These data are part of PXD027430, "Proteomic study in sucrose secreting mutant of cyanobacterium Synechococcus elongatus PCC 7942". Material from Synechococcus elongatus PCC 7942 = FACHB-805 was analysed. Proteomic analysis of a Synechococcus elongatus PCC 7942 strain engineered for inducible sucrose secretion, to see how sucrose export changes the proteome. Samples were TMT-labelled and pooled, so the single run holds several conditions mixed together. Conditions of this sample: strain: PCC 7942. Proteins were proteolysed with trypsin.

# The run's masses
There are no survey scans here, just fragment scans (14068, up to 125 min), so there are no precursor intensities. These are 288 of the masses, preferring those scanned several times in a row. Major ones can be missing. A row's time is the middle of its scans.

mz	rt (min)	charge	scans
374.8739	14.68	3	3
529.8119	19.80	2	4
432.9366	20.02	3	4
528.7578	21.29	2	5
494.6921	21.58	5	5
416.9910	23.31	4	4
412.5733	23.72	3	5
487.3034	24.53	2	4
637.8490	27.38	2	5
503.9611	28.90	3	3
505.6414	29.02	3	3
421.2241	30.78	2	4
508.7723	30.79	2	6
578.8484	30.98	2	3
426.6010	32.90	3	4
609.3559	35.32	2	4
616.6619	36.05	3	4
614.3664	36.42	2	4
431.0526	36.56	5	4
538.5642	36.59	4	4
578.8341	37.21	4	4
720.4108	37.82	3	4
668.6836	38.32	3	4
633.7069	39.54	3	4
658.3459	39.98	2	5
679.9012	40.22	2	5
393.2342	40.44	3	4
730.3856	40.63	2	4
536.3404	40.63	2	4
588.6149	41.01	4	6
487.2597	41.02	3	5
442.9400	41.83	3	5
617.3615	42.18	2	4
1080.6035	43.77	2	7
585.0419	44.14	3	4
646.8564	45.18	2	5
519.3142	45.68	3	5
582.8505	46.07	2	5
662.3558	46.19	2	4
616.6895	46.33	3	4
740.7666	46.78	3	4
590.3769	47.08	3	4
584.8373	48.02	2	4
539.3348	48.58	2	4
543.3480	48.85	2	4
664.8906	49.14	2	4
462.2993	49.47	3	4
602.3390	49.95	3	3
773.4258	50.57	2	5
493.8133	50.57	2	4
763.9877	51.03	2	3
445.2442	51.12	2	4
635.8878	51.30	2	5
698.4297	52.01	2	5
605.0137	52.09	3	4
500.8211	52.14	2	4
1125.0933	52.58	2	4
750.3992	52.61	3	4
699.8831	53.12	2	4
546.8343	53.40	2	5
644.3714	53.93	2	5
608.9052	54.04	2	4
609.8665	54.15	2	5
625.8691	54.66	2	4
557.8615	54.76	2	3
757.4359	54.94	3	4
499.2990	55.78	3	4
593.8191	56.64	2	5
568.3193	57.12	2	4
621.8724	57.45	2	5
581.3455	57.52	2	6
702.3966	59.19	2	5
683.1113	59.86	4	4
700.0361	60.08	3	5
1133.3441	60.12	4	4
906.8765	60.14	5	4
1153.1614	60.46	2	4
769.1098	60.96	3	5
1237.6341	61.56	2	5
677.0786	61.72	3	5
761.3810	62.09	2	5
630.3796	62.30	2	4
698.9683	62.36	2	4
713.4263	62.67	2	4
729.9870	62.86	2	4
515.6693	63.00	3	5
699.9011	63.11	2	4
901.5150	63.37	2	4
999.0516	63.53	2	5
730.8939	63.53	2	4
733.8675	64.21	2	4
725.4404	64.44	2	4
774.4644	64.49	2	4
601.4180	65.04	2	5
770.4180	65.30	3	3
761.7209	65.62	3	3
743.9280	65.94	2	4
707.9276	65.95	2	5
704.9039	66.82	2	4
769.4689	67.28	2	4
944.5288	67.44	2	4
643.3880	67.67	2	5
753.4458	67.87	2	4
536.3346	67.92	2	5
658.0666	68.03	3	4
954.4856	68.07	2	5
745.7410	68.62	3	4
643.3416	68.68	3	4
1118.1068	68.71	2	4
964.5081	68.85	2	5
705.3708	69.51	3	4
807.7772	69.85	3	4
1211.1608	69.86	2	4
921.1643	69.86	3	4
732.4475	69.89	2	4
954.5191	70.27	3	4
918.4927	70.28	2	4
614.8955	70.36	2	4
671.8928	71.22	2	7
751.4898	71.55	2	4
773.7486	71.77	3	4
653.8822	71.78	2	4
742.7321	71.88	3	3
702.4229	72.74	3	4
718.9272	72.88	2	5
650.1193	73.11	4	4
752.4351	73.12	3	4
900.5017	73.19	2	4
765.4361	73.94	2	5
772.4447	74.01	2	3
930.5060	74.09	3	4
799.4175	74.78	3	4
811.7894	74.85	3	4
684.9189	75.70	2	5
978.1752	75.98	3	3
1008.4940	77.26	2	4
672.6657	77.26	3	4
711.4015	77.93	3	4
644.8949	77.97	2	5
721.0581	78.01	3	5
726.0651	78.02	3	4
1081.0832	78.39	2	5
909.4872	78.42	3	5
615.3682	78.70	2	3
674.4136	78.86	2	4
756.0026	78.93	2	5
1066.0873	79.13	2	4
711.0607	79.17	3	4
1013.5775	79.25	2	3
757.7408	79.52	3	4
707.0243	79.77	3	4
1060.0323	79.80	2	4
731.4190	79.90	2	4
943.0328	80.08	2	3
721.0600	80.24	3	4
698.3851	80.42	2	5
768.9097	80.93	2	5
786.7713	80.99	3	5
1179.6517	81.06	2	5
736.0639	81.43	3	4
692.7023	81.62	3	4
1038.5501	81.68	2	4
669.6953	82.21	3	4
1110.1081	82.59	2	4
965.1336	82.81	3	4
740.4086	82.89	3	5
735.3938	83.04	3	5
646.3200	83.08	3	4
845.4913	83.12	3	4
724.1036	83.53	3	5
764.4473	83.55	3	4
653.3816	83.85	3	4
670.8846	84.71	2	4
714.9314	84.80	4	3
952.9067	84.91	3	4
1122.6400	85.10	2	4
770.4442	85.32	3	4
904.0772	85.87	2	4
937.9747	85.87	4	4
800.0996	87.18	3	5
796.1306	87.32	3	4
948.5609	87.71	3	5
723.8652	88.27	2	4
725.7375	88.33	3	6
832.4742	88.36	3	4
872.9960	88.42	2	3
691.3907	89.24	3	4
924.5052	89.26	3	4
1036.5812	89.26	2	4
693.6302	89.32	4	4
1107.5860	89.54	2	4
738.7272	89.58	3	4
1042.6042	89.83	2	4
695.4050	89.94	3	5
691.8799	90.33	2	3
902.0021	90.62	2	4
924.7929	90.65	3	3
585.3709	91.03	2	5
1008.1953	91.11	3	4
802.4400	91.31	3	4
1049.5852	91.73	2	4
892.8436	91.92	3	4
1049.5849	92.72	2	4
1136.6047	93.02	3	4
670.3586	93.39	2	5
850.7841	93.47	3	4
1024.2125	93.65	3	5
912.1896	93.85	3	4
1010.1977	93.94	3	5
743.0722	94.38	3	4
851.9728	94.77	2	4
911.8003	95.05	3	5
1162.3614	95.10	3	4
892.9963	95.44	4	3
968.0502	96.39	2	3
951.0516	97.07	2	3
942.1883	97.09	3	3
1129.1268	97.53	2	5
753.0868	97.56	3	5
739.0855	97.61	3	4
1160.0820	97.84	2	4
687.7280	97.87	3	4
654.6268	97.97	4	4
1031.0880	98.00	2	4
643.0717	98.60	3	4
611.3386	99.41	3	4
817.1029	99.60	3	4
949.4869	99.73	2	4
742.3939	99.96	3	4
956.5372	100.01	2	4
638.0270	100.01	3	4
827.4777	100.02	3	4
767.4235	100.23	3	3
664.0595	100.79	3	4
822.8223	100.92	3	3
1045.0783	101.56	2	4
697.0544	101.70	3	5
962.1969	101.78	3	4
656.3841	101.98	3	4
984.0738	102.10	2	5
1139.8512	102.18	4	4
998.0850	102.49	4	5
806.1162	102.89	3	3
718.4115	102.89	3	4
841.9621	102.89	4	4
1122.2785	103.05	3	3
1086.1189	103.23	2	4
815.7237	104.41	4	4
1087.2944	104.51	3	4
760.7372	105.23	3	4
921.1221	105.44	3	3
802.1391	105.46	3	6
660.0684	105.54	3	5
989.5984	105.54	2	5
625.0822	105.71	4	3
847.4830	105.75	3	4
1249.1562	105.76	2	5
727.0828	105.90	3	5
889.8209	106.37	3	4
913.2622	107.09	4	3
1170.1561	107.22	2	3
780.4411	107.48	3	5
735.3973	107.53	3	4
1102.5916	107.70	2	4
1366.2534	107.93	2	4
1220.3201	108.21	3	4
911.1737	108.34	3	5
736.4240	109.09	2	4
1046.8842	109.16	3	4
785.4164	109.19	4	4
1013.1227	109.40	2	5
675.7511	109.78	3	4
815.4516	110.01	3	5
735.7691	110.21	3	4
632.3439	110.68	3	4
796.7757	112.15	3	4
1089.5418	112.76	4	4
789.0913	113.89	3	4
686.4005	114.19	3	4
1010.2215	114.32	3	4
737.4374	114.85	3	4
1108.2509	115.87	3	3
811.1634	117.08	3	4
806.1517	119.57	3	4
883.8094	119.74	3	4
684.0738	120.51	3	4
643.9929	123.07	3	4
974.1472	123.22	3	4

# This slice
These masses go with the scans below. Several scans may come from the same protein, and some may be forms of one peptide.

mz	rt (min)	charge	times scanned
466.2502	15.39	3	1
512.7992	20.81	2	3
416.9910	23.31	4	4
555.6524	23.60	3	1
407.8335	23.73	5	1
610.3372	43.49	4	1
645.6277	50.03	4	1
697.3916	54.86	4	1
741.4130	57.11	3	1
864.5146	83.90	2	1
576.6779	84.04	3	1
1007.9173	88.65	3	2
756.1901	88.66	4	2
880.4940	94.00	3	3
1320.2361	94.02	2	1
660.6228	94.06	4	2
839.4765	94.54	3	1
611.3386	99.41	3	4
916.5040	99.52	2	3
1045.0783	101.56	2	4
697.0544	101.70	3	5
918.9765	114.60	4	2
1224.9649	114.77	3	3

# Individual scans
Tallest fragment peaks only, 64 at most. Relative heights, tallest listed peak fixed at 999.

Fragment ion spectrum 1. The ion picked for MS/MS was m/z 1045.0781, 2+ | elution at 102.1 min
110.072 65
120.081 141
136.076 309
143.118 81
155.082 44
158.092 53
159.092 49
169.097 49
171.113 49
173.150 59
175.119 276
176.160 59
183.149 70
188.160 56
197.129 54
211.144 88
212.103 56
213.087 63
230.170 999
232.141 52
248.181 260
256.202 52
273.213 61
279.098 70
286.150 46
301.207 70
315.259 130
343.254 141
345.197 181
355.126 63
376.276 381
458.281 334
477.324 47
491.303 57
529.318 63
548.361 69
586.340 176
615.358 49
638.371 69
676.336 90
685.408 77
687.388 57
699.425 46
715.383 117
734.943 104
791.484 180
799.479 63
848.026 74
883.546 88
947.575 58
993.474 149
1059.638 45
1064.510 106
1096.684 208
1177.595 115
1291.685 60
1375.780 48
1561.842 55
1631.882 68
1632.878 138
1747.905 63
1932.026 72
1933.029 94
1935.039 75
Likeliest peptide: (+229.16)-LDAGEYDALILAAAGLQR
Reliability: secure, 99%
Lower-ranked matches: -
Ion assignments:
imm(Y)	136.08
y1-NH3	158.09
y1	175.12
whole tag	230.17
y2-NH3	286.15
a1	315.26
b1	343.25
b2	458.28
b3	529.32
b4	586.34
y6	615.36
a5	687.39
b5	715.38
y8	799.48
b7	993.47
b8	1064.51
y11	1096.68
b9	1177.60
y16	1631.88

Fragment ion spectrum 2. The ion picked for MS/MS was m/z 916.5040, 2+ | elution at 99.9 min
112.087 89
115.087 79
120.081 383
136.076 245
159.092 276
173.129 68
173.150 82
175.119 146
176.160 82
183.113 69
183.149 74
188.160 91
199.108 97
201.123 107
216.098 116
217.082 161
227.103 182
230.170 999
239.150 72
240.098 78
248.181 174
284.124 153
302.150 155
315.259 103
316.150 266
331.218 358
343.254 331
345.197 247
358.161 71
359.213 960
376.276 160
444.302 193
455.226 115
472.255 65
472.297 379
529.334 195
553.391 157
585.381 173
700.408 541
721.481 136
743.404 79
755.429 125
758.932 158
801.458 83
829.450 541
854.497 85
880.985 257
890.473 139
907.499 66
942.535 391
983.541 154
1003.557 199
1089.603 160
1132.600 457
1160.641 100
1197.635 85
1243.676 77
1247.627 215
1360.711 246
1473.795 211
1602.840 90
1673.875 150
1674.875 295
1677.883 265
Likeliest peptide: (+229.16)-EILDEIFATVRPEA
Reliability: secure, 99%
Lower-ranked matches: -
Ion assignments:
imm(R-NH3)	112.09
imm(F)	120.08
TV-CO internal	173.13
TV-H2O internal	183.11
PE-CO internal	199.11
TV internal	201.12
PE internal	227.10
whole tag	230.17
y3	316.15
a1	331.22
LDE internal	358.16
b1	359.21
a2	444.30
y4-NH3	455.23
y4	472.26
b2	472.30
b3	585.38
b4	700.41
y7	743.40
b11++	758.93
a5	801.46
b5	829.45
y8	890.47
prec-H2O++	907.50
b6	942.54
y9	1003.56
b7	1089.60
y10	1132.60
b8	1160.64
b9-H2O	1243.68
y11	1247.63
y12	1360.71
y13	1473.80

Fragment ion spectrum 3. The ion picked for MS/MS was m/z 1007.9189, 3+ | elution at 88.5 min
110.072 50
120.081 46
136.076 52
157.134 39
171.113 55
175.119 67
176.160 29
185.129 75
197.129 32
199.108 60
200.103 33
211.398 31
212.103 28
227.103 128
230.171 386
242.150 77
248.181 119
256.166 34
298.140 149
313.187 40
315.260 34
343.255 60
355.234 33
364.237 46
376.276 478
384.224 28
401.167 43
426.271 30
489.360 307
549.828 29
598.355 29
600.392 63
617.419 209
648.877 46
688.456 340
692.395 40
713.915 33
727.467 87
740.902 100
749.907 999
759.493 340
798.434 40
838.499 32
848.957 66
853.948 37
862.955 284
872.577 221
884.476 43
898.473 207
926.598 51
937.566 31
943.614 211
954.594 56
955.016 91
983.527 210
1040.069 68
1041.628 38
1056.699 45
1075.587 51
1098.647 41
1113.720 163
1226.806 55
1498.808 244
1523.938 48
Likeliest peptide: (+229.16)-LLRDQVSGPTSDPEALGLALAAQLK(+229.16)
Reliability: secure, 99%
Lower-ranked matches: -
Ion assignments:
AL-CO internal	157.13
LG internal	171.11
AL internal	185.13
PT internal	199.11
AQ internal	200.10
PE internal	227.10
whole tag	230.17
QL internal	242.15
ALA internal	256.17
PEA internal	298.14
AQL internal	313.19
a1	315.26
b1	343.26
b4-H2O++	355.23
b4++	364.24
y1	376.28
LAAQ internal	384.22
PTSD internal	401.17
y2	489.36
b8++	549.83
b9++	598.36
y3-NH3	600.39
y3	617.42
b10++	648.88
y4	688.46
b11++	692.40
b4	727.47
b12-H2O++	740.90
b12++	749.91
y5	759.49
b13++	798.43
b5-NH3	838.50
b14-H2O++	853.95
b14++	862.96
y6	872.58
b15++	898.47
a6	926.60
b6-NH3	937.57
y7	943.61
b6	954.59
b16++	955.02
b17++	983.53
b18++	1040.07
b7	1041.63
y8	1056.70
b19++	1075.59
b8	1098.65
y9	1113.72
y10	1226.81
b12	1498.81
y13	1523.94

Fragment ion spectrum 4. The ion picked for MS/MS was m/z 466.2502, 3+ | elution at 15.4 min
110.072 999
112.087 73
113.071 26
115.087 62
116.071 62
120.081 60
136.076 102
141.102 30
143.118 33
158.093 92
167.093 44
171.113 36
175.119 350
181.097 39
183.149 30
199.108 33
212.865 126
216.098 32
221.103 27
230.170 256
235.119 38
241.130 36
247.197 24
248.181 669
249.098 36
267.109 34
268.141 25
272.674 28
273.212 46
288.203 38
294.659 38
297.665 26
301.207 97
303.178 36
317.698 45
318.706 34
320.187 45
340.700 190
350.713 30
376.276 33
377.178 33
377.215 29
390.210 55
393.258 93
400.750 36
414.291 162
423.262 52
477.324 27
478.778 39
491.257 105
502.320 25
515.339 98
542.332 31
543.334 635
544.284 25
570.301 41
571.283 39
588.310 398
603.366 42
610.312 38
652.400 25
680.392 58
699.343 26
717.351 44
Likeliest peptide: (+229.16)-ALEHEPTSQR
Reliability: secure, 99%
Lower-ranked matches: -
Ion assignments:
imm(H)	110.07
imm(R-NH3)	112.09
y1-NH3	158.09
PT-CO internal	171.11
y1	175.12
PT-H2O internal	181.10
PT internal	199.11
SQ internal	216.10
whole tag	230.17
EH-H2O internal	249.10
EH internal	267.11
a1	273.21
y5++	294.66
b1	301.21
y2	303.18
b4++	340.70
y3	390.21
b2	414.29
y4	491.26
a3	515.34
b3	543.33
y5-H2O	570.30
y5-NH3	571.28
y5	588.31
a4	652.40
b4	680.39
y6-H2O	699.34
y6	717.35

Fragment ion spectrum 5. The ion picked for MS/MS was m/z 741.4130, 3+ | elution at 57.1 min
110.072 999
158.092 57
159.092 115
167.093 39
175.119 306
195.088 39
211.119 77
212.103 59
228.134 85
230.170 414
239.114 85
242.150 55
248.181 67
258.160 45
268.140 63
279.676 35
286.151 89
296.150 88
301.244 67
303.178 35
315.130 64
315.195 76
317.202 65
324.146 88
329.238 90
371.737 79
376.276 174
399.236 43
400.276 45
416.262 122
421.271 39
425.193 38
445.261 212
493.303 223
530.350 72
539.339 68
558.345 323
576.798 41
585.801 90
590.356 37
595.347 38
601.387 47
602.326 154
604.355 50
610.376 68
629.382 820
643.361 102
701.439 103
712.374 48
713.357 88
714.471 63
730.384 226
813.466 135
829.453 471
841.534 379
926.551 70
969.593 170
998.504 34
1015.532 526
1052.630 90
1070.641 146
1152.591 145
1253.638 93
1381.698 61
Likeliest peptide: (+229.16)-SQLALVQTHWVQGELQR
Reliability: secure, 99%
Lower-ranked matches: -
Ion assignments:
imm(H)	110.07
y1-NH3	158.09
imm(W)	159.09
y1	175.12
TH-CO internal	211.12
VQ internal	228.13
whole tag	230.17
TH internal	239.11
QL internal	242.15
y2-NH3	286.15
HW-CO internal	296.15
y2	303.18
QGE internal	315.13
b1	317.20
HW internal	324.15
y3-NH3	399.24
y3	416.26
THW internal	425.19
b2	445.26
a3	530.35
b3	558.35
y9++	576.80
b9-H2O++	595.35
a4	601.39
y5	602.33
b9++	604.36
b4	629.38
y6-H2O	712.37
y6-NH3	713.36
y6	730.38
y7	829.45
b6	841.53
b7	969.59
y8-NH3	998.50
y8	1015.53
b8-H2O	1052.63
b8	1070.64
y9	1152.59
y10	1253.64
y11	1381.70
Looks chimeric with: (+229.16)-VAQDLGIPVDQRPIDK(+229.16) [z=3] - y1 376.28, b2 400.28, b4 643.36, y4 701.44, b6 813.47, b7 926.55

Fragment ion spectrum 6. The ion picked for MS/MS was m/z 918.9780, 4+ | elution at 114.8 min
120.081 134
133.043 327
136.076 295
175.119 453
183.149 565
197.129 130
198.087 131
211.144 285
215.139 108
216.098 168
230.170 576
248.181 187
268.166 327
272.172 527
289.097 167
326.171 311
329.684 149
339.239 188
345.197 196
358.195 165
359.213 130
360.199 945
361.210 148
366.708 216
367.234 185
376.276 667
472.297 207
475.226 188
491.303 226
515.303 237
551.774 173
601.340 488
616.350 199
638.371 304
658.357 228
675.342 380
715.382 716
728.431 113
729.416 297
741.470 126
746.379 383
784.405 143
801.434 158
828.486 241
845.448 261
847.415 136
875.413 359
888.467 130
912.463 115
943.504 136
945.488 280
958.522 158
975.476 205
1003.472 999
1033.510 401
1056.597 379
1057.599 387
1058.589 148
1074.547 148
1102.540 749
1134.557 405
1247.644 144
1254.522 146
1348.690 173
Likeliest peptide: (+229.16)-ELEGGC(+57.02)QVPIGVNTAIADGTLTLTGMVASLDGQR
Reliability: secure, 99%
Lower-ranked matches: -
Ion assignments:
imm(C(cam))	133.04
y1	175.12
PI-CO internal	183.15
VP internal	197.13
NT-H2O internal	198.09
PI internal	211.14
TL internal	215.14
NT internal	216.10
whole tag	230.17
PIG internal	268.17
C(+57.02)Q internal	289.10
b1	359.21
y3	360.20
VPIG internal	367.23
b2	472.30
y4	475.23
b3	601.34
b4	658.36
y6	675.34
b5	715.38
y7	746.38
y8	845.45
a6	847.42
b6	875.41
a7	975.48
b7	1003.47
y10	1033.51
a8	1074.55
b8	1102.54
y11	1134.56
y12	1247.64
y13	1348.69
Looks chimeric with: (+229.16)-MPVTAVLDPLDETALTEILTEPR [z=3] - y2 272.17, y6 728.43, b5 729.42, b6 828.49, y8 958.52, b8 1056.60

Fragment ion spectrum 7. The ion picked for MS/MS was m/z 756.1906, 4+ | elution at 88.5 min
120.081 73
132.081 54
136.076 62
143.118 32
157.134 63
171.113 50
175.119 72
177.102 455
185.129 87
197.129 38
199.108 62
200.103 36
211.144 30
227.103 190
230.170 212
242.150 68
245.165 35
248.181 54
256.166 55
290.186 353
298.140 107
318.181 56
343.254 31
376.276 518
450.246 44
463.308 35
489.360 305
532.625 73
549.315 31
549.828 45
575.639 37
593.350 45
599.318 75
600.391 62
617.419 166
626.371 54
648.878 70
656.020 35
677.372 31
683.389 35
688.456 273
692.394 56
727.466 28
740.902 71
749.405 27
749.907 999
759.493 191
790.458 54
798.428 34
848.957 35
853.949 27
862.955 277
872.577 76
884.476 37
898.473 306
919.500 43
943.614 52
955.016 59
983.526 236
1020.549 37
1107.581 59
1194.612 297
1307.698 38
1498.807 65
The same neutral mass as scan 3, at another charge and at about the same time. The peaks in common include that scan's b17++, y1, y2, y3, y4, y5, y6 and y7.
Likeliest peptide: (+229.16)-LLRDQVSGPTSDPEALGLALAAQLK(+229.16)
Reliability: secure, 99%
Lower-ranked matches: -
Ion assignments:
LG-CO internal	143.12
AL-CO internal	157.13
LG internal	171.11
AL internal	185.13
PT internal	199.11
AQ internal	200.10
PE internal	227.10
whole tag	230.17
QL internal	242.15
ALA internal	256.17
PEA internal	298.14
b1	343.25
y1	376.28
y2	489.36
b8++	549.83
y3-NH3	600.39
y3	617.42
b10++	648.88
b11-H2O++	683.39
y4	688.46
b11++	692.39
b4	727.47
b12-H2O++	740.90
b12++	749.91
y5	759.49
b13++	798.43
b14-H2O++	853.95
b14++	862.96
y6	872.58
b15++	898.47
y7	943.61
b16++	955.02
b17++	983.53
b12	1498.81

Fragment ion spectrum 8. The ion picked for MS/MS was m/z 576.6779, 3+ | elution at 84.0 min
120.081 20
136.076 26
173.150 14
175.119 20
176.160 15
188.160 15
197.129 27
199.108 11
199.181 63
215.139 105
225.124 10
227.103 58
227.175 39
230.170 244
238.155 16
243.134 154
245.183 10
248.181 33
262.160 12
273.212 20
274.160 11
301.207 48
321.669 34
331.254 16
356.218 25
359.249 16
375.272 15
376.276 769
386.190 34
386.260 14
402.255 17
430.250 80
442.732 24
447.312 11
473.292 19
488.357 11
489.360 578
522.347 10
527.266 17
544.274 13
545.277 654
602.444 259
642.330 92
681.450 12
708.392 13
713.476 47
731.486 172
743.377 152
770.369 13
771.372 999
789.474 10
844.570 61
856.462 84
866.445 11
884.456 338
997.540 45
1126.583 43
Likeliest peptide: (+229.16)-AEDPEILELLK(+229.16)
Reliability: secure, 99%
Lower-ranked matches: -
Ion assignments:
PE-CO internal	199.11
IL-CO internal	199.18
EI-CO internal	215.14
EI-H2O internal	225.12
PE internal	227.10
IL internal	227.18
whole tag	230.17
EI internal	243.13
y2++	245.18
a1	273.21
b1	301.21
EIL internal	356.22
y1-NH3	359.25
y1	376.28
a2	402.26
b2	430.25
y2	489.36
b3-H2O	527.27
b3	545.28
y3	602.44
b4	642.33
y4-H2O	713.48
y4	731.49
a5	743.38
b5	771.37
y5	844.57
a6	856.46
b6-H2O	866.45
b6	884.46
b7	997.54
b8	1126.58

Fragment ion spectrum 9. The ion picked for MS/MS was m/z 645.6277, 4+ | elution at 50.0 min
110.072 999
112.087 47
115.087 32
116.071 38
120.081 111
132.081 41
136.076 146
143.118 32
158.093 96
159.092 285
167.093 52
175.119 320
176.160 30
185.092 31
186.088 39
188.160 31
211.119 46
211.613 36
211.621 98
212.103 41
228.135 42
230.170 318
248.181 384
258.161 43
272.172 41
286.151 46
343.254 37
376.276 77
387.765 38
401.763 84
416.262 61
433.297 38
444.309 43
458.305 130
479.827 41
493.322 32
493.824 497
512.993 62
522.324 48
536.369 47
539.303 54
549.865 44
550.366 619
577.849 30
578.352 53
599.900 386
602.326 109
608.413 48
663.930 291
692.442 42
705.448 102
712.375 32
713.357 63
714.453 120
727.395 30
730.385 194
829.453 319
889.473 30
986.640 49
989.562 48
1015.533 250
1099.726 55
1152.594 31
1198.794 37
Compared with scan 5, the neutral mass is about 357.26 Da heavier. Recurring here: scan 5's y1, y3, y5, y6, y7, y8 and y9. Shifted by that mass: scan 5's b4 to 986.64 (b5 here), b6 to 1198.79 (b7 here).
Likeliest peptide: (+229.16)-K(+229.16)SQLALVQTHWVQGELQR
Reliability: secure, 99%
Lower-ranked matches: -
Ion assignments:
imm(H)	110.07
imm(R-NH3)	112.09
y1-NH3	158.09
imm(W)	159.09
y1	175.12
QG internal	186.09
VQ internal	228.14
whole tag	230.17
y2-NH3	286.15
b3++	401.76
y3	416.26
b4++	458.31
b5++	493.82
b10+++	522.32
b6++	550.37
b7++	599.90
y5	602.33
b8++	663.93
b9-H2O++	705.45
y6-H2O	712.38
y6-NH3	713.36
b9++	714.45
y6	730.39
y7	829.45
b5	986.64
y8	1015.53
b6	1099.73
y9	1152.59
b7	1198.79

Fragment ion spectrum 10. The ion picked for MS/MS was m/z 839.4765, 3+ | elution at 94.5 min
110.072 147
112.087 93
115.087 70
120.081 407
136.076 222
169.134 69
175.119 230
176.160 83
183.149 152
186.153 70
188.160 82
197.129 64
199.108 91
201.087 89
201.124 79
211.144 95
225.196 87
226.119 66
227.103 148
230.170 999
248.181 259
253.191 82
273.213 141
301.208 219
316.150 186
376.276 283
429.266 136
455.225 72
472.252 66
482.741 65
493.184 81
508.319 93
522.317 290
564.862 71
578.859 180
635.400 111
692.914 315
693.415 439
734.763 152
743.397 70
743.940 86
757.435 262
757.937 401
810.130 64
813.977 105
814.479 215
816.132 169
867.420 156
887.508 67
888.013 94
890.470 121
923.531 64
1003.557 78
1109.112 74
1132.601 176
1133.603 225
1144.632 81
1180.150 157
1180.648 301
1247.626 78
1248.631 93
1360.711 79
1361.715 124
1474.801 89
Relative to scan 2, the neutral mass is about 684.41 Da heavier. Shared peaks include scan 2's y3, y4, y7, y8, y9, y10, y11 and y12.
Likeliest peptide: (+229.16)-AQGAK(+229.16)EILDEIFATVRPEA
Reliability: secure, 99%
Lower-ranked matches: -
Ion assignments:
imm(R-NH3)	112.09
imm(F)	120.08
y2-H2O	201.09
whole tag	230.17
a1	273.21
b1	301.21
y3	316.15
b2	429.27
y4-NH3	455.23
y4	472.25
b6++	522.32
b7++	578.86
b8++	635.40
b9++	692.91
b9++ isotope	693.42
y7	743.40
b10++	757.44
b10++ isotope	757.94
b11++	813.98
b12++	887.51
b12++ isotope	888.01
y8	890.47
y9	1003.56
y10	1132.60
y10 isotope	1133.60
y11	1247.63
y11 isotope	1248.63
y12	1360.71
y12 isotope	1361.72

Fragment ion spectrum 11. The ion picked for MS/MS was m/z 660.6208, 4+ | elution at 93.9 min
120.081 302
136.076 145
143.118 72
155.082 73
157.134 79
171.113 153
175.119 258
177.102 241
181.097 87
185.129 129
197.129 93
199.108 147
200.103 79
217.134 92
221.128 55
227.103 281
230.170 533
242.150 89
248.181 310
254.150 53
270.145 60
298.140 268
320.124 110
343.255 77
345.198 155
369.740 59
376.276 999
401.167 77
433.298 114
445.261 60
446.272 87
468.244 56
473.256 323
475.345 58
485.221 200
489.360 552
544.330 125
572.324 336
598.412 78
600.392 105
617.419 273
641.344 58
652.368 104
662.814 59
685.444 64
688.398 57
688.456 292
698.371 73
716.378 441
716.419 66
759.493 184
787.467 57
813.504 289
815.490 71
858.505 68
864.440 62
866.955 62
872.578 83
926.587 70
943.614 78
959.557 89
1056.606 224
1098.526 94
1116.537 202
Against scan 7, the neutral mass is about 382.28 Da lighter. The peaks in common include scan 7's y1, y2, y3, y4, y5, y6 and y7. Moved by the same mass: that scan's b12 to 1116.54 (b9 here).
Likeliest peptide: (+229.16)-DQVSGPTSDPEALGLALAAQLK(+229.16)
Reliability: secure, 99%
Lower-ranked matches: -
Ion assignments:
LG-CO internal	143.12
GP internal	155.08
AL-CO internal	157.13
LG internal	171.11
PT-H2O internal	181.10
AL internal	185.13
PT internal	199.11
AQ internal	200.10
PE internal	227.10
whole tag	230.17
QL internal	242.15
PEA internal	298.14
b1	345.20
y1	376.28
PTSD internal	401.17
a2	445.26
PEALG internal	468.24
b2	473.26
y2	489.36
a3	544.33
b3	572.32
y3-NH3	600.39
y3	617.42
b4-H2O	641.34
y4	688.46
b5-H2O	698.37
b5	716.38
y5	759.49
y6	872.58
y7-NH3	926.59
y7	943.61
b9-H2O	1098.53
b9	1116.54
Looks chimeric with: (+229.16)-ILAASAGLPTAVLESALR [z=3] - y1 175.12, y4 446.27, b4 598.41, b5 685.44, y6 688.40, y7 787.47, b7 813.50, y8 858.51, y9 959.56, y10 1056.61

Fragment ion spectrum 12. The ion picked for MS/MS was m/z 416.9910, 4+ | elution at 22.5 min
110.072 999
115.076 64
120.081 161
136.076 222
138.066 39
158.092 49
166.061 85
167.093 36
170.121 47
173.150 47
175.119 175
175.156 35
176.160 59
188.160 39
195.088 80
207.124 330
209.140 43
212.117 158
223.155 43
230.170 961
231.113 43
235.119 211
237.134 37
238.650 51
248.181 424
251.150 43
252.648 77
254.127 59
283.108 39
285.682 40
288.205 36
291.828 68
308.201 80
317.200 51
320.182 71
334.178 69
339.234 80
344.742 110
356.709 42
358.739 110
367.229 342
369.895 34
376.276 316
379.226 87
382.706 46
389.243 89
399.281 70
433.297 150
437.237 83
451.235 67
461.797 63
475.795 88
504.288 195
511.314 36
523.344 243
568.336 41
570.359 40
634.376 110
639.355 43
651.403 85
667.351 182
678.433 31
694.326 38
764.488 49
Likeliest peptide: (+229.16)-HHYPHLQFK(+229.16)
Reliability: secure, 99%
Lower-ranked matches: -
Ion assignments:
imm(H)	110.07
imm(F)	120.08
imm(Y)	136.08
PH-CO internal	207.12
HL-CO internal	223.16
whole tag	230.17
PH internal	235.12
HL internal	251.15
b2++	252.65
b3++	334.18
a1	339.23
b1	367.23
y1	376.28
b4++	382.71
b5++	451.24
b2	504.29
y2	523.34
y3-NH3	634.38
a3	639.36
y3	651.40
b3	667.35
y4	764.49

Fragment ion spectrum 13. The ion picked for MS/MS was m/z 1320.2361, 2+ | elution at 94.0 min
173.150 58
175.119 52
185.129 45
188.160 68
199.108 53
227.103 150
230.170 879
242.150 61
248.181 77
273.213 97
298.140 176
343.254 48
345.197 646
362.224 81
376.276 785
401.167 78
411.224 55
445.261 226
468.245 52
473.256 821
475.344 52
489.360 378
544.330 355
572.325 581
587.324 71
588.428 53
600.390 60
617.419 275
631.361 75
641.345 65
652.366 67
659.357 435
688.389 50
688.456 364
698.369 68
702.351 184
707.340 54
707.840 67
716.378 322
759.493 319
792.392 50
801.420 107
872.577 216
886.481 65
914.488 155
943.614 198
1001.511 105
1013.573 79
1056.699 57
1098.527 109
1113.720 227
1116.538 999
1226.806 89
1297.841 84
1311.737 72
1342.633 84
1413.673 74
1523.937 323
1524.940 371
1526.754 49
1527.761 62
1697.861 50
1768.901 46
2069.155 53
The same neutral mass as scan 11, at another charge and at about the same time. Shared peaks include that scan's b9, y1, y2, y3, y4, y5, y6 and y7.
Likeliest peptide: (+229.16)-DQVSGPTSDPEALGLALAAQLK(+229.16)
Reliability: secure, 99%
Lower-ranked matches: -
Ion assignments:
AL internal	185.13
PT internal	199.11
PE internal	227.10
whole tag	230.17
QL internal	242.15
PEA internal	298.14
b1	345.20
y1	376.28
PTSD internal	401.17
PEAL internal	411.22
a2	445.26
PEALG internal	468.25
b2	473.26
y2	489.36
a3	544.33
b3	572.33
y3-NH3	600.39
y3	617.42
a4	631.36
b4-H2O	641.35
b4	659.36
y4	688.46
b5-H2O	698.37
b5	716.38
y5	759.49
y6	872.58
y7	943.61
b8	1001.51
y8	1056.70
b9-H2O	1098.53
y9	1113.72
b9	1116.54
y10	1226.81
y11	1297.84
b11	1342.63
b12	1413.67
y13	1523.94
y13 isotope	1524.94
b13	1526.75
b13 isotope	1527.76

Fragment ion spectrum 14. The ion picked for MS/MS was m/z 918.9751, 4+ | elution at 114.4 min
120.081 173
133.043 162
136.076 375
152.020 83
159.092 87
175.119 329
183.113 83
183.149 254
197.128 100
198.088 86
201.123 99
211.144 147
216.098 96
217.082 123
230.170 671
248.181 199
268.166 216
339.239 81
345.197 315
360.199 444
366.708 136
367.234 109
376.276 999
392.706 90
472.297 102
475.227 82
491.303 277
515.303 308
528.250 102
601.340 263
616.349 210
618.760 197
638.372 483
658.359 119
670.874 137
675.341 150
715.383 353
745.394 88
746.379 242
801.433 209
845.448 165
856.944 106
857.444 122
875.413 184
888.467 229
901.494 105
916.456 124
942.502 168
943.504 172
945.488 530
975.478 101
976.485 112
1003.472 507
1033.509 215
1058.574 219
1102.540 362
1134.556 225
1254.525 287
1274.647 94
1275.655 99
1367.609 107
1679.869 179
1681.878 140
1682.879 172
Same precursor as scan 6 and at about the same time. The peaks in common include scan 6's y1, y3, y4, y6, y7, y8, y10 and y11.
Likeliest peptide: (+229.16)-ELEGGC(+57.02)QVPIGVNTAIADGTLTLTGMVASLDGQR
Reliability: probable, 90%
Lower-ranked matches: -
Ion assignments:
imm(C(cam))	133.04
y1	175.12
whole tag	230.17
PIG internal	268.17
y3	360.20
VPIG internal	367.23
b2	472.30
y4	475.23
b3	601.34
b4	658.36
y6	675.34
b5	715.38
y7	746.38
y8	845.45
b6	875.41
a7	975.48
y9	976.49
b7	1003.47
y10	1033.51
b8	1102.54
y11	1134.56

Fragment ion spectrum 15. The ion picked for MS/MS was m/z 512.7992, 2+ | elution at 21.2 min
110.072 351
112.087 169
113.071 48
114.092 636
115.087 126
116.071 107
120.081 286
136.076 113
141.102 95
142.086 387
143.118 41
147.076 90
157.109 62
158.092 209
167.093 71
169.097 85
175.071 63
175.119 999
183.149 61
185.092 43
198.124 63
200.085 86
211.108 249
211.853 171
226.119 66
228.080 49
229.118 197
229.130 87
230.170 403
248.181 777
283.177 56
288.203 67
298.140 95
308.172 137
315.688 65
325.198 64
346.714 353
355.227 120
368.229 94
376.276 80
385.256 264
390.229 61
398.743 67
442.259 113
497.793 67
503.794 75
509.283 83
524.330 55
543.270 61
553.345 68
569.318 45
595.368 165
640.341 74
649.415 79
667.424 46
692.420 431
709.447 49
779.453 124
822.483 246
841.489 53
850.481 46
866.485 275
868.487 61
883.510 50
Likeliest peptide: (+42.01)-VSSPARPIR
Reliability: secure, 99%
Lower-ranked matches: -
Ion assignments:
imm(R-NH3)	112.09
a1	114.09
PA-CO internal	141.10
b1	142.09
SS-CO internal	147.08
y1-H2O	157.11
y1-NH3	158.09
PA internal	169.10
SS internal	175.07
y1	175.12
SP internal	185.09
b2-H2O	211.11
b2	229.12
y2	288.20
b3-H2O	298.14
PAR internal	325.20
y6-NH3++	346.71
y6++	355.23
y3-NH3	368.23
y3	385.26
y7-NH3++	390.23
y7++	398.74
y8++	442.26
prec-H2O++	503.79
y4-NH3	524.33
y5-NH3	595.37
b6	640.34
y6-NH3	692.42
y6	709.45
y7-NH3	779.45
a8	822.48
b8	850.48
y8-NH3	866.49
y8	883.51

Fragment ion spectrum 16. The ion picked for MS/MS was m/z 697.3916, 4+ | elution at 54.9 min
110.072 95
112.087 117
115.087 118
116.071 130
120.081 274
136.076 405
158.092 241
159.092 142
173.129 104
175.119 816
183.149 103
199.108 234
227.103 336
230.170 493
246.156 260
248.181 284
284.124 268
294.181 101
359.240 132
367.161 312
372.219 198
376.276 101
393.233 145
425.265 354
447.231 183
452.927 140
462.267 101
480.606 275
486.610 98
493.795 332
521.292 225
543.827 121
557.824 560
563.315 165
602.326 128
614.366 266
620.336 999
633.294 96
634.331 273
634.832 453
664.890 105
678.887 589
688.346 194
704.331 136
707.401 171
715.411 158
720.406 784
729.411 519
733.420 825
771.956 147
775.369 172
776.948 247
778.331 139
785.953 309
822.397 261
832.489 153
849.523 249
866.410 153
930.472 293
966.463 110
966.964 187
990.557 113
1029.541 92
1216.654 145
Likeliest peptide: (+229.16)-FK(+229.16)DHQLETLPEGTVIGTSSLR
Reliability: secure, 99%
Lower-ranked matches: -
Ion assignments:
imm(H)	110.07
imm(R-NH3)	112.09
imm(F)	120.08
y1-NH3	158.09
y1	175.12
PE-CO internal	199.11
PE internal	227.10
whole tag	230.17
PEG internal	284.12
b2-NH3++	359.24
b5+++	372.22
b3++	425.27
b7+++	452.93
y4	462.27
b8+++	486.61
b4++	493.80
b5++	557.82
y5	563.32
y6-H2O	602.33
b6++	614.37
y6	620.34
b7++	678.89
y7-H2O	715.41
b8-H2O++	720.41
b8++	729.41
y7	733.42
b9-H2O++	776.95
b9++	785.95
y8	832.49
b3	849.52
y10	990.56
y12	1216.65

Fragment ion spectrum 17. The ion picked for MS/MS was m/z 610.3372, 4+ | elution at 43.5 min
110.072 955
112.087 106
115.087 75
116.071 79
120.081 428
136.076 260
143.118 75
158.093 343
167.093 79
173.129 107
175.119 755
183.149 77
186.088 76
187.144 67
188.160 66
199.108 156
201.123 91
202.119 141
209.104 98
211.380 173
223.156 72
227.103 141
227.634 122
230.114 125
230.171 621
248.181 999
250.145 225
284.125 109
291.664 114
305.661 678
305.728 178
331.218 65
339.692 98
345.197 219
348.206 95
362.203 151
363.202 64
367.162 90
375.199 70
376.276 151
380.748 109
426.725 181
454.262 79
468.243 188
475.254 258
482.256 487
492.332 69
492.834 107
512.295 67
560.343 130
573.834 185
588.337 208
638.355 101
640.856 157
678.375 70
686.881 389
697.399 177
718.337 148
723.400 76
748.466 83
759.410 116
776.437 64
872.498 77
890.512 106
Likeliest peptide: (+229.16)-DHQLETLPEGTVIGTSSLRR
Reliability: secure, 99%
Lower-ranked matches: -
Ion assignments:
imm(H)	110.07
imm(R-NH3)	112.09
y1-NH3	158.09
TV-CO internal	173.13
y1	175.12
PE-CO internal	199.11
TV internal	201.12
PE internal	227.10
whole tag	230.17
PEG internal	284.13
b3++	305.66
y2	331.22
b1	345.20
b4++	362.20
b5++	426.73
a2	454.26
b6-H2O++	468.24
b2	482.26
y11++	573.83
y12++	638.36
y13++	686.88
b4	723.40
y7-NH3	759.41
y7	776.44
y8-NH3	872.50

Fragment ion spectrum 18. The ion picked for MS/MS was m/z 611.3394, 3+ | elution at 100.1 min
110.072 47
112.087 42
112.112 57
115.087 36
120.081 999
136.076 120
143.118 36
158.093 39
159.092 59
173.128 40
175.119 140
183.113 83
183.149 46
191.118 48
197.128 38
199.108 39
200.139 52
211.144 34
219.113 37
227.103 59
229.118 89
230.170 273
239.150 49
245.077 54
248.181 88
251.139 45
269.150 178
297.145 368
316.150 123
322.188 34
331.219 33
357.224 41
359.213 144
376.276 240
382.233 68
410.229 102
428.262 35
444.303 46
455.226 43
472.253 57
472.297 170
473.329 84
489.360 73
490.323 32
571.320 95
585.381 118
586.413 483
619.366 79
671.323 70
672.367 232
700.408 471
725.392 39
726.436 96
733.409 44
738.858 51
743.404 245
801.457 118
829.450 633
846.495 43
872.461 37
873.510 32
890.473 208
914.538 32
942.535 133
The same neutral mass as scan 2, at another charge and at about the same time. Shared peaks include scan 2's b3, b4, b5, b6, y3, y4, y7 and y8.
Likeliest peptide: (+229.16)-EILDEIFATVRPEA
Reliability: secure, 99%
Lower-ranked matches: -
Ion assignments:
imm(R-NH3)	112.09
imm(F)	120.08
FA-CO internal	191.12
PE-CO internal	199.11
FA internal	219.11
PE internal	227.10
LD internal	229.12
whole tag	230.17
DE internal	245.08
y3	316.15
a1	331.22
TVR internal	357.22
b1	359.21
ATVR internal	428.26
a2	444.30
y4-NH3	455.23
y4	472.25
b2	472.30
y5	571.32
b3	585.38
y6	672.37
b4	700.41
y7-H2O	725.39
y7	743.40
a5	801.46
b5	829.45
y8-H2O	872.46
y8	890.47
a6	914.54
b6	942.54

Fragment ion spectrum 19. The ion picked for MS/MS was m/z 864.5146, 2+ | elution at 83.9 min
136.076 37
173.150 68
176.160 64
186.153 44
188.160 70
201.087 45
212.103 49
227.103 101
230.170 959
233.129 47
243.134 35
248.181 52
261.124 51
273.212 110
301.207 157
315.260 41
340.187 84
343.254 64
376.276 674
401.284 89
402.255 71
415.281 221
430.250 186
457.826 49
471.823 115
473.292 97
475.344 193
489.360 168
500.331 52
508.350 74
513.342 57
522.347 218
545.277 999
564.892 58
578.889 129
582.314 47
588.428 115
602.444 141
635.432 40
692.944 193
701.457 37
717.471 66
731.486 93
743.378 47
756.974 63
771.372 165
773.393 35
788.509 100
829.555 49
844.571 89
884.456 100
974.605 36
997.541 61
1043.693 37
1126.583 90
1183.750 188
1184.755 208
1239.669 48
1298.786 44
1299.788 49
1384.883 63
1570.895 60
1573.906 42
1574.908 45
The same neutral mass as scan 8, at another charge and at about the same time. The peaks in common include that scan's b6, b7, b8, y1, y2, y3, y4 and y5.
Likeliest peptide: (+229.16)-AEDPEILELLK(+229.16)
Reliability: secure, 99%
Lower-ranked matches: -
Ion assignments:
PE internal	227.10
whole tag	230.17
EI internal	243.13
a1	273.21
b1	301.21
PEI internal	340.19
y1	376.28
a2	402.26
b2	430.25
y2	489.36
b3	545.28
PEILE internal	582.31
y3	602.44
y4	731.49
a5	743.38
b5	771.37
y5	844.57
b6	884.46
b7	997.54
b8	1126.58
y8	1183.75
y8 isotope	1184.76
b9	1239.67
y9	1298.79
y9 isotope	1299.79

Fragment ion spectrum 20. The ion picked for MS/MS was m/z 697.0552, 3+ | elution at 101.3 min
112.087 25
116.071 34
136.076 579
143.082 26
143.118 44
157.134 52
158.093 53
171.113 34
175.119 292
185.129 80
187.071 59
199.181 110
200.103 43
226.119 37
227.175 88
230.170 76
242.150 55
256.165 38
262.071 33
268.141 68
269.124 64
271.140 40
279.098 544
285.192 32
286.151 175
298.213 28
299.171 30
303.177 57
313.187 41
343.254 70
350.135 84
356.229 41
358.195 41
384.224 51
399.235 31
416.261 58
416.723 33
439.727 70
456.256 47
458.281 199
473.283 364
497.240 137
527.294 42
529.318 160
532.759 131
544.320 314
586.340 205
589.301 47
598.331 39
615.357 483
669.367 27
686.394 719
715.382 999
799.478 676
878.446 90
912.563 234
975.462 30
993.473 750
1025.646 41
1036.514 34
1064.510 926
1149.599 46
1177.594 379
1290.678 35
Same neutral mass as scan 1, in a different charge state. The peaks in common include that scan's b4, b5, b7, b8, b9, y1, y6 and y8.
Likeliest peptide: (+229.16)-LDAGEYDALILAAAGLQR
Reliability: secure, 99%
Lower-ranked matches: -
Ion assignments:
imm(R-NH3)	112.09
imm(Y)	136.08
AA internal	143.08
GL-CO internal	143.12
AL-CO internal	157.13
y1-NH3	158.09
GL internal	171.11
y1	175.12
AL internal	185.13
DA internal	187.07
LI-CO internal	199.18
AAG internal	200.10
LI internal	227.18
whole tag	230.17
LQ internal	242.15
LAA internal	256.17
AAAG internal	271.14
YD internal	279.10
y2-NH3	286.15
ALI internal	298.21
GLQ internal	299.17
y2	303.18
AAGL internal	313.19
b1	343.25
GEY internal	350.14
y3-NH3	399.24
y3	416.26
y4-NH3	456.26
b2	458.28
y4	473.28
y5-NH3	527.29
b3	529.32
y5	544.32
b4	586.34
y6-NH3	598.33
y6	615.36
y7-NH3	669.37
y7	686.39
b5	715.38
y8	799.48
b6	878.45
y9	912.56
b7-H2O	975.46
b7	993.47
y10	1025.65
a8	1036.51
b8	1064.51
a9	1149.60
b9	1177.59
b10	1290.68

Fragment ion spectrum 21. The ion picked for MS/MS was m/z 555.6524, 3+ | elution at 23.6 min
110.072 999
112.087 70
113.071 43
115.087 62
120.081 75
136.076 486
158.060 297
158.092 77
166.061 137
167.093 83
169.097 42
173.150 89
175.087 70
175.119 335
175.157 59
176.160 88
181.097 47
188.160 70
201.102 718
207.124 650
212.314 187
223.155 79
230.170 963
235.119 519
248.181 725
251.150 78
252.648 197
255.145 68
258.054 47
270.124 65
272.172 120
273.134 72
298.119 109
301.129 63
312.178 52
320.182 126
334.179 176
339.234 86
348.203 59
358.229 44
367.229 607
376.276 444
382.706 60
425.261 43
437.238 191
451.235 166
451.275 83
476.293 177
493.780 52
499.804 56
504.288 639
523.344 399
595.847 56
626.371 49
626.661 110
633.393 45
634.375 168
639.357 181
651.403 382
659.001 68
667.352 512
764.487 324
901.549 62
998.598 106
The same neutral mass as scan 12, at another charge. Recurring here: scan 12's b3, b3++, b4++, b5++, y1, y2, y3 and y4.
Likeliest peptide: (+229.16)-HHYPHLQFK(+229.16)
Reliability: secure, 99%
Lower-ranked matches: -
Ion assignments:
imm(H)	110.07
imm(F)	120.08
imm(Y)	136.08
PH-CO internal	207.12
HL-CO internal	223.16
whole tag	230.17
PH internal	235.12
HL internal	251.15
b2++	252.65
HY-CO internal	273.13
HY internal	301.13
b3++	334.18
a1	339.23
PHL internal	348.20
b1	367.23
y1	376.28
b4++	382.71
b5++	451.24
y5++	451.28
a2	476.29
y6++	499.80
b2	504.29
y2	523.34
y3-H2O	633.39
y3-NH3	634.38
a3	639.36
y3	651.40
b3	667.35
y4	764.49
y5	901.55
y6	998.60

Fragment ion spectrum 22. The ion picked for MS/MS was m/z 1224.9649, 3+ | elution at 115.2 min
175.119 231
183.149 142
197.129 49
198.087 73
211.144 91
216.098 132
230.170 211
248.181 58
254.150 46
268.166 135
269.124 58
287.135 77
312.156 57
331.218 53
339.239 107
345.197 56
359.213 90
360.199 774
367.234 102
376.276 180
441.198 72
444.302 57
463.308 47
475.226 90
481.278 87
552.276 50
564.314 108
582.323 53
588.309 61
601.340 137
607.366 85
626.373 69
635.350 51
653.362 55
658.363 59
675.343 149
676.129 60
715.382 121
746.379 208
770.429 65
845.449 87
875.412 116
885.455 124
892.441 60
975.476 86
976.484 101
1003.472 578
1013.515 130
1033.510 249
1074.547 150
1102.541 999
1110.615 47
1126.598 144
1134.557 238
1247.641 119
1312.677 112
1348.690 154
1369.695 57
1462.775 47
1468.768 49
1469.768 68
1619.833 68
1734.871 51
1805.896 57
The same neutral mass as scan 14, in a different charge state. The peaks in common include scan 14's y3, y4, y6, y7, y8, y9, y10 and y11.
Likeliest peptide: (+229.16)-ELEGGC(+57.02)QVPIGVNTAIADGTLTLTGMVASLDGQR
Reliability: secure, 99%
Lower-ranked matches: -
Ion assignments:
y1	175.12
PI-CO internal	183.15
VP internal	197.13
NT-H2O internal	198.09
PI internal	211.14
NT internal	216.10
whole tag	230.17
PIG internal	268.17
NTA-H2O internal	269.12
NTA internal	287.14
a1	331.22
b1	359.21
y3	360.20
VPIG internal	367.23
a2	444.30
y4	475.23
PIGVN internal	481.28
PIGVNT internal	582.32
y5	588.31
b3	601.34
b4	658.36
y6	675.34
b5	715.38
y7	746.38
y8	845.45
b6	875.41
a7	975.48
y9	976.48
b7	1003.47
y10	1033.51
a8	1074.55
b8	1102.54
y11	1134.56
y12	1247.64
b10	1312.68
y13	1348.69
b11	1369.70
b12	1468.77
b12 isotope	1469.77
y16	1619.83
y17	1734.87
y18	1805.90

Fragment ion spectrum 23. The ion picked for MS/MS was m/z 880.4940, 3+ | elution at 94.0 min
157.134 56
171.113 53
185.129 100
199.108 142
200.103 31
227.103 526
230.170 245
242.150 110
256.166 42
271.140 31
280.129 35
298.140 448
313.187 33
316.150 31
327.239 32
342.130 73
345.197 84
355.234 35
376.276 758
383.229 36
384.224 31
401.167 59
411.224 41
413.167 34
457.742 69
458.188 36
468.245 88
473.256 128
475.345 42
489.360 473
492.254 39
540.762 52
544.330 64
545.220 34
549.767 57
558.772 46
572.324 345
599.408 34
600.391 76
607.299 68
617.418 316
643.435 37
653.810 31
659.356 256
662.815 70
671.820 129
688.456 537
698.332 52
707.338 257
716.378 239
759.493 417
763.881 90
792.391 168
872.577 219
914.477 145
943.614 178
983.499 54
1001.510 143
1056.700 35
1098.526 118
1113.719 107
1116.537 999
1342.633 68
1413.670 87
The same neutral mass as scan 13, in a different charge state and at about the same time. The peaks in common include scan 13's y2, y3, y4, y5, y6, y7, y8 and y9.
Likeliest peptide: (+229.16)-DQVSGPTSDPEALGLALAAQLK(+229.16)
Reliability: secure, 99%
Lower-ranked matches: -
Ion assignments:
AL-CO internal	157.13
LG internal	171.11
AL internal	185.13
PT internal	199.11
AQ internal	200.10
PE internal	227.10
whole tag	230.17
QL internal	242.15
ALA internal	256.17
AAQ internal	271.14
PEA-H2O internal	280.13
PEA internal	298.14
AQL internal	313.19
DPE internal	342.13
b1	345.20
ALGL internal	355.23
y1	376.28
LAAQ internal	384.22
PTSD internal	401.17
PEAL internal	411.22
DPEA internal	413.17
PEALG internal	468.25
b2	473.26
y2	489.36
a3	544.33
b3	572.32
y3-H2O	599.41
y3-NH3	600.39
y3	617.42
b4	659.36
y4	688.46
b5	716.38
y5	759.49
y6	872.58
b7	914.48
y7	943.61
b8-H2O	983.50
b8	1001.51
y8	1056.70
b9-H2O	1098.53
y9	1113.72
b9	1116.54
b11	1342.63
b12	1413.67

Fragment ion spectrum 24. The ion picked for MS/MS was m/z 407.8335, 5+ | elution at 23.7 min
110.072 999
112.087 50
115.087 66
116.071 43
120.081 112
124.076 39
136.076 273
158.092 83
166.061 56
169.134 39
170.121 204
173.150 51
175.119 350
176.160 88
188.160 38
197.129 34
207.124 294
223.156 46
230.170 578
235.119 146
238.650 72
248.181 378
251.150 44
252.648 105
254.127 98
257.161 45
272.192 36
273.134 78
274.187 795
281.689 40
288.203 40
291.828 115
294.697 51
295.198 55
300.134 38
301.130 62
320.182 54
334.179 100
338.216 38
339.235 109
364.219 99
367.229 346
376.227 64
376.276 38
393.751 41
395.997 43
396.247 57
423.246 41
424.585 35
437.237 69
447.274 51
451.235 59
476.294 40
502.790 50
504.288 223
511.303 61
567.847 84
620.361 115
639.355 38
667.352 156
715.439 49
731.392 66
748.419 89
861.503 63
Compared with scan 21, this peptide measures about 370.20 Da heavier. Shared peaks include that scan's b1, b2, b2++, b3, b3++ and b5++.
Likeliest peptide: (+229.16)-HHYPHLQFK(+229.16)DVR
Reliability: secure, 99%
Lower-ranked matches: -
Ion assignments:
imm(H)	110.07
imm(R-NH3)	112.09
imm(F)	120.08
imm(Y)	136.08
y1-NH3	158.09
y1	175.12
PH-CO internal	207.12
HL-CO internal	223.16
whole tag	230.17
PH internal	235.12
HL internal	251.15
b2++	252.65
y2-NH3	257.16
HY-CO internal	273.13
y2	274.19
HY internal	301.13
b3++	334.18
a1	339.24
b1	367.23
y8+++	424.59
y5++	447.27
b5++	451.24
a2	476.29
y6-NH3++	502.79
b2	504.29
y6++	511.30
y7++	567.85
FK(+229.16)D internal	620.36
a3	639.36
b3	667.35
QFK(+229.16)D internal	748.42

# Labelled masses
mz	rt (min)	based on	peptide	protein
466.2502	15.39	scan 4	(+229.16)-ALEHEPTSQR	hemC
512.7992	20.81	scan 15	(+42.01)-VSSPARPIR	hemC
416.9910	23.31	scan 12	(+229.16)-HHYPHLQFK(+229.16)	hemC
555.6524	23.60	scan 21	(+229.16)-HHYPHLQFK(+229.16)	hemC
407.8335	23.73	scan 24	(+229.16)-HHYPHLQFK(+229.16)DVR	hemC
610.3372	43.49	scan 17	(+229.16)-DHQLETLPEGTVIGTSSLRR	hemC
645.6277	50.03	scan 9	(+229.16)-K(+229.16)SQLALVQTHWVQGELQR	hemC
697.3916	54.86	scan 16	(+229.16)-FK(+229.16)DHQLETLPEGTVIGTSSLR	hemC
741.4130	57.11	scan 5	(+229.16)-SQLALVQTHWVQGELQR	hemC
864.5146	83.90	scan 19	(+229.16)-AEDPEILELLK(+229.16)	hemC
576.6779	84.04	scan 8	(+229.16)-AEDPEILELLK(+229.16)	hemC
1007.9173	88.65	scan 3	(+229.16)-LLRDQVSGPTSDPEALGLALAAQLK(+229.16)	hemC
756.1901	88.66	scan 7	(+229.16)-LLRDQVSGPTSDPEALGLALAAQLK(+229.16)	hemC
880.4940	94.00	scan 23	(+229.16)-DQVSGPTSDPEALGLALAAQLK(+229.16)	hemC
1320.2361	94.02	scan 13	(+229.16)-DQVSGPTSDPEALGLALAAQLK(+229.16)	hemC
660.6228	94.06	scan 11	(+229.16)-DQVSGPTSDPEALGLALAAQLK(+229.16)	hemC
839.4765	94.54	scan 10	(+229.16)-AQGAK(+229.16)EILDEIFATVRPEA	hemC
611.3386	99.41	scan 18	(+229.16)-EILDEIFATVRPEA	hemC
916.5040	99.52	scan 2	(+229.16)-EILDEIFATVRPEA	hemC
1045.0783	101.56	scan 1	(+229.16)-LDAGEYDALILAAAGLQR	hemC
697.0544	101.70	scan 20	(+229.16)-LDAGEYDALILAAAGLQR	hemC
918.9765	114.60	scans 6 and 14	(+229.16)-ELEGGC(+57.02)QVPIGVNTAIADGTLTLTGMVASLDGQR	hemC
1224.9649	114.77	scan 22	(+229.16)-ELEGGC(+57.02)QVPIGVNTAIADGTLTLTGMVASLDGQR	hemC

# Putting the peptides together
- Scans 1, 2, 3, 4, 5, 6, 7, 8, 9, 10, 11, 12, 13, 14, 15, 16, 17, 18, 19, 20, 21, 22, 23 and 24: 15 peptides of Porphobilinogen deaminase (hemC, Q31PM2). These scans cover residues 2-10, 15-32, 117-138, 144-155, 165-182, 213-233 and 243-320 of its 320 residues.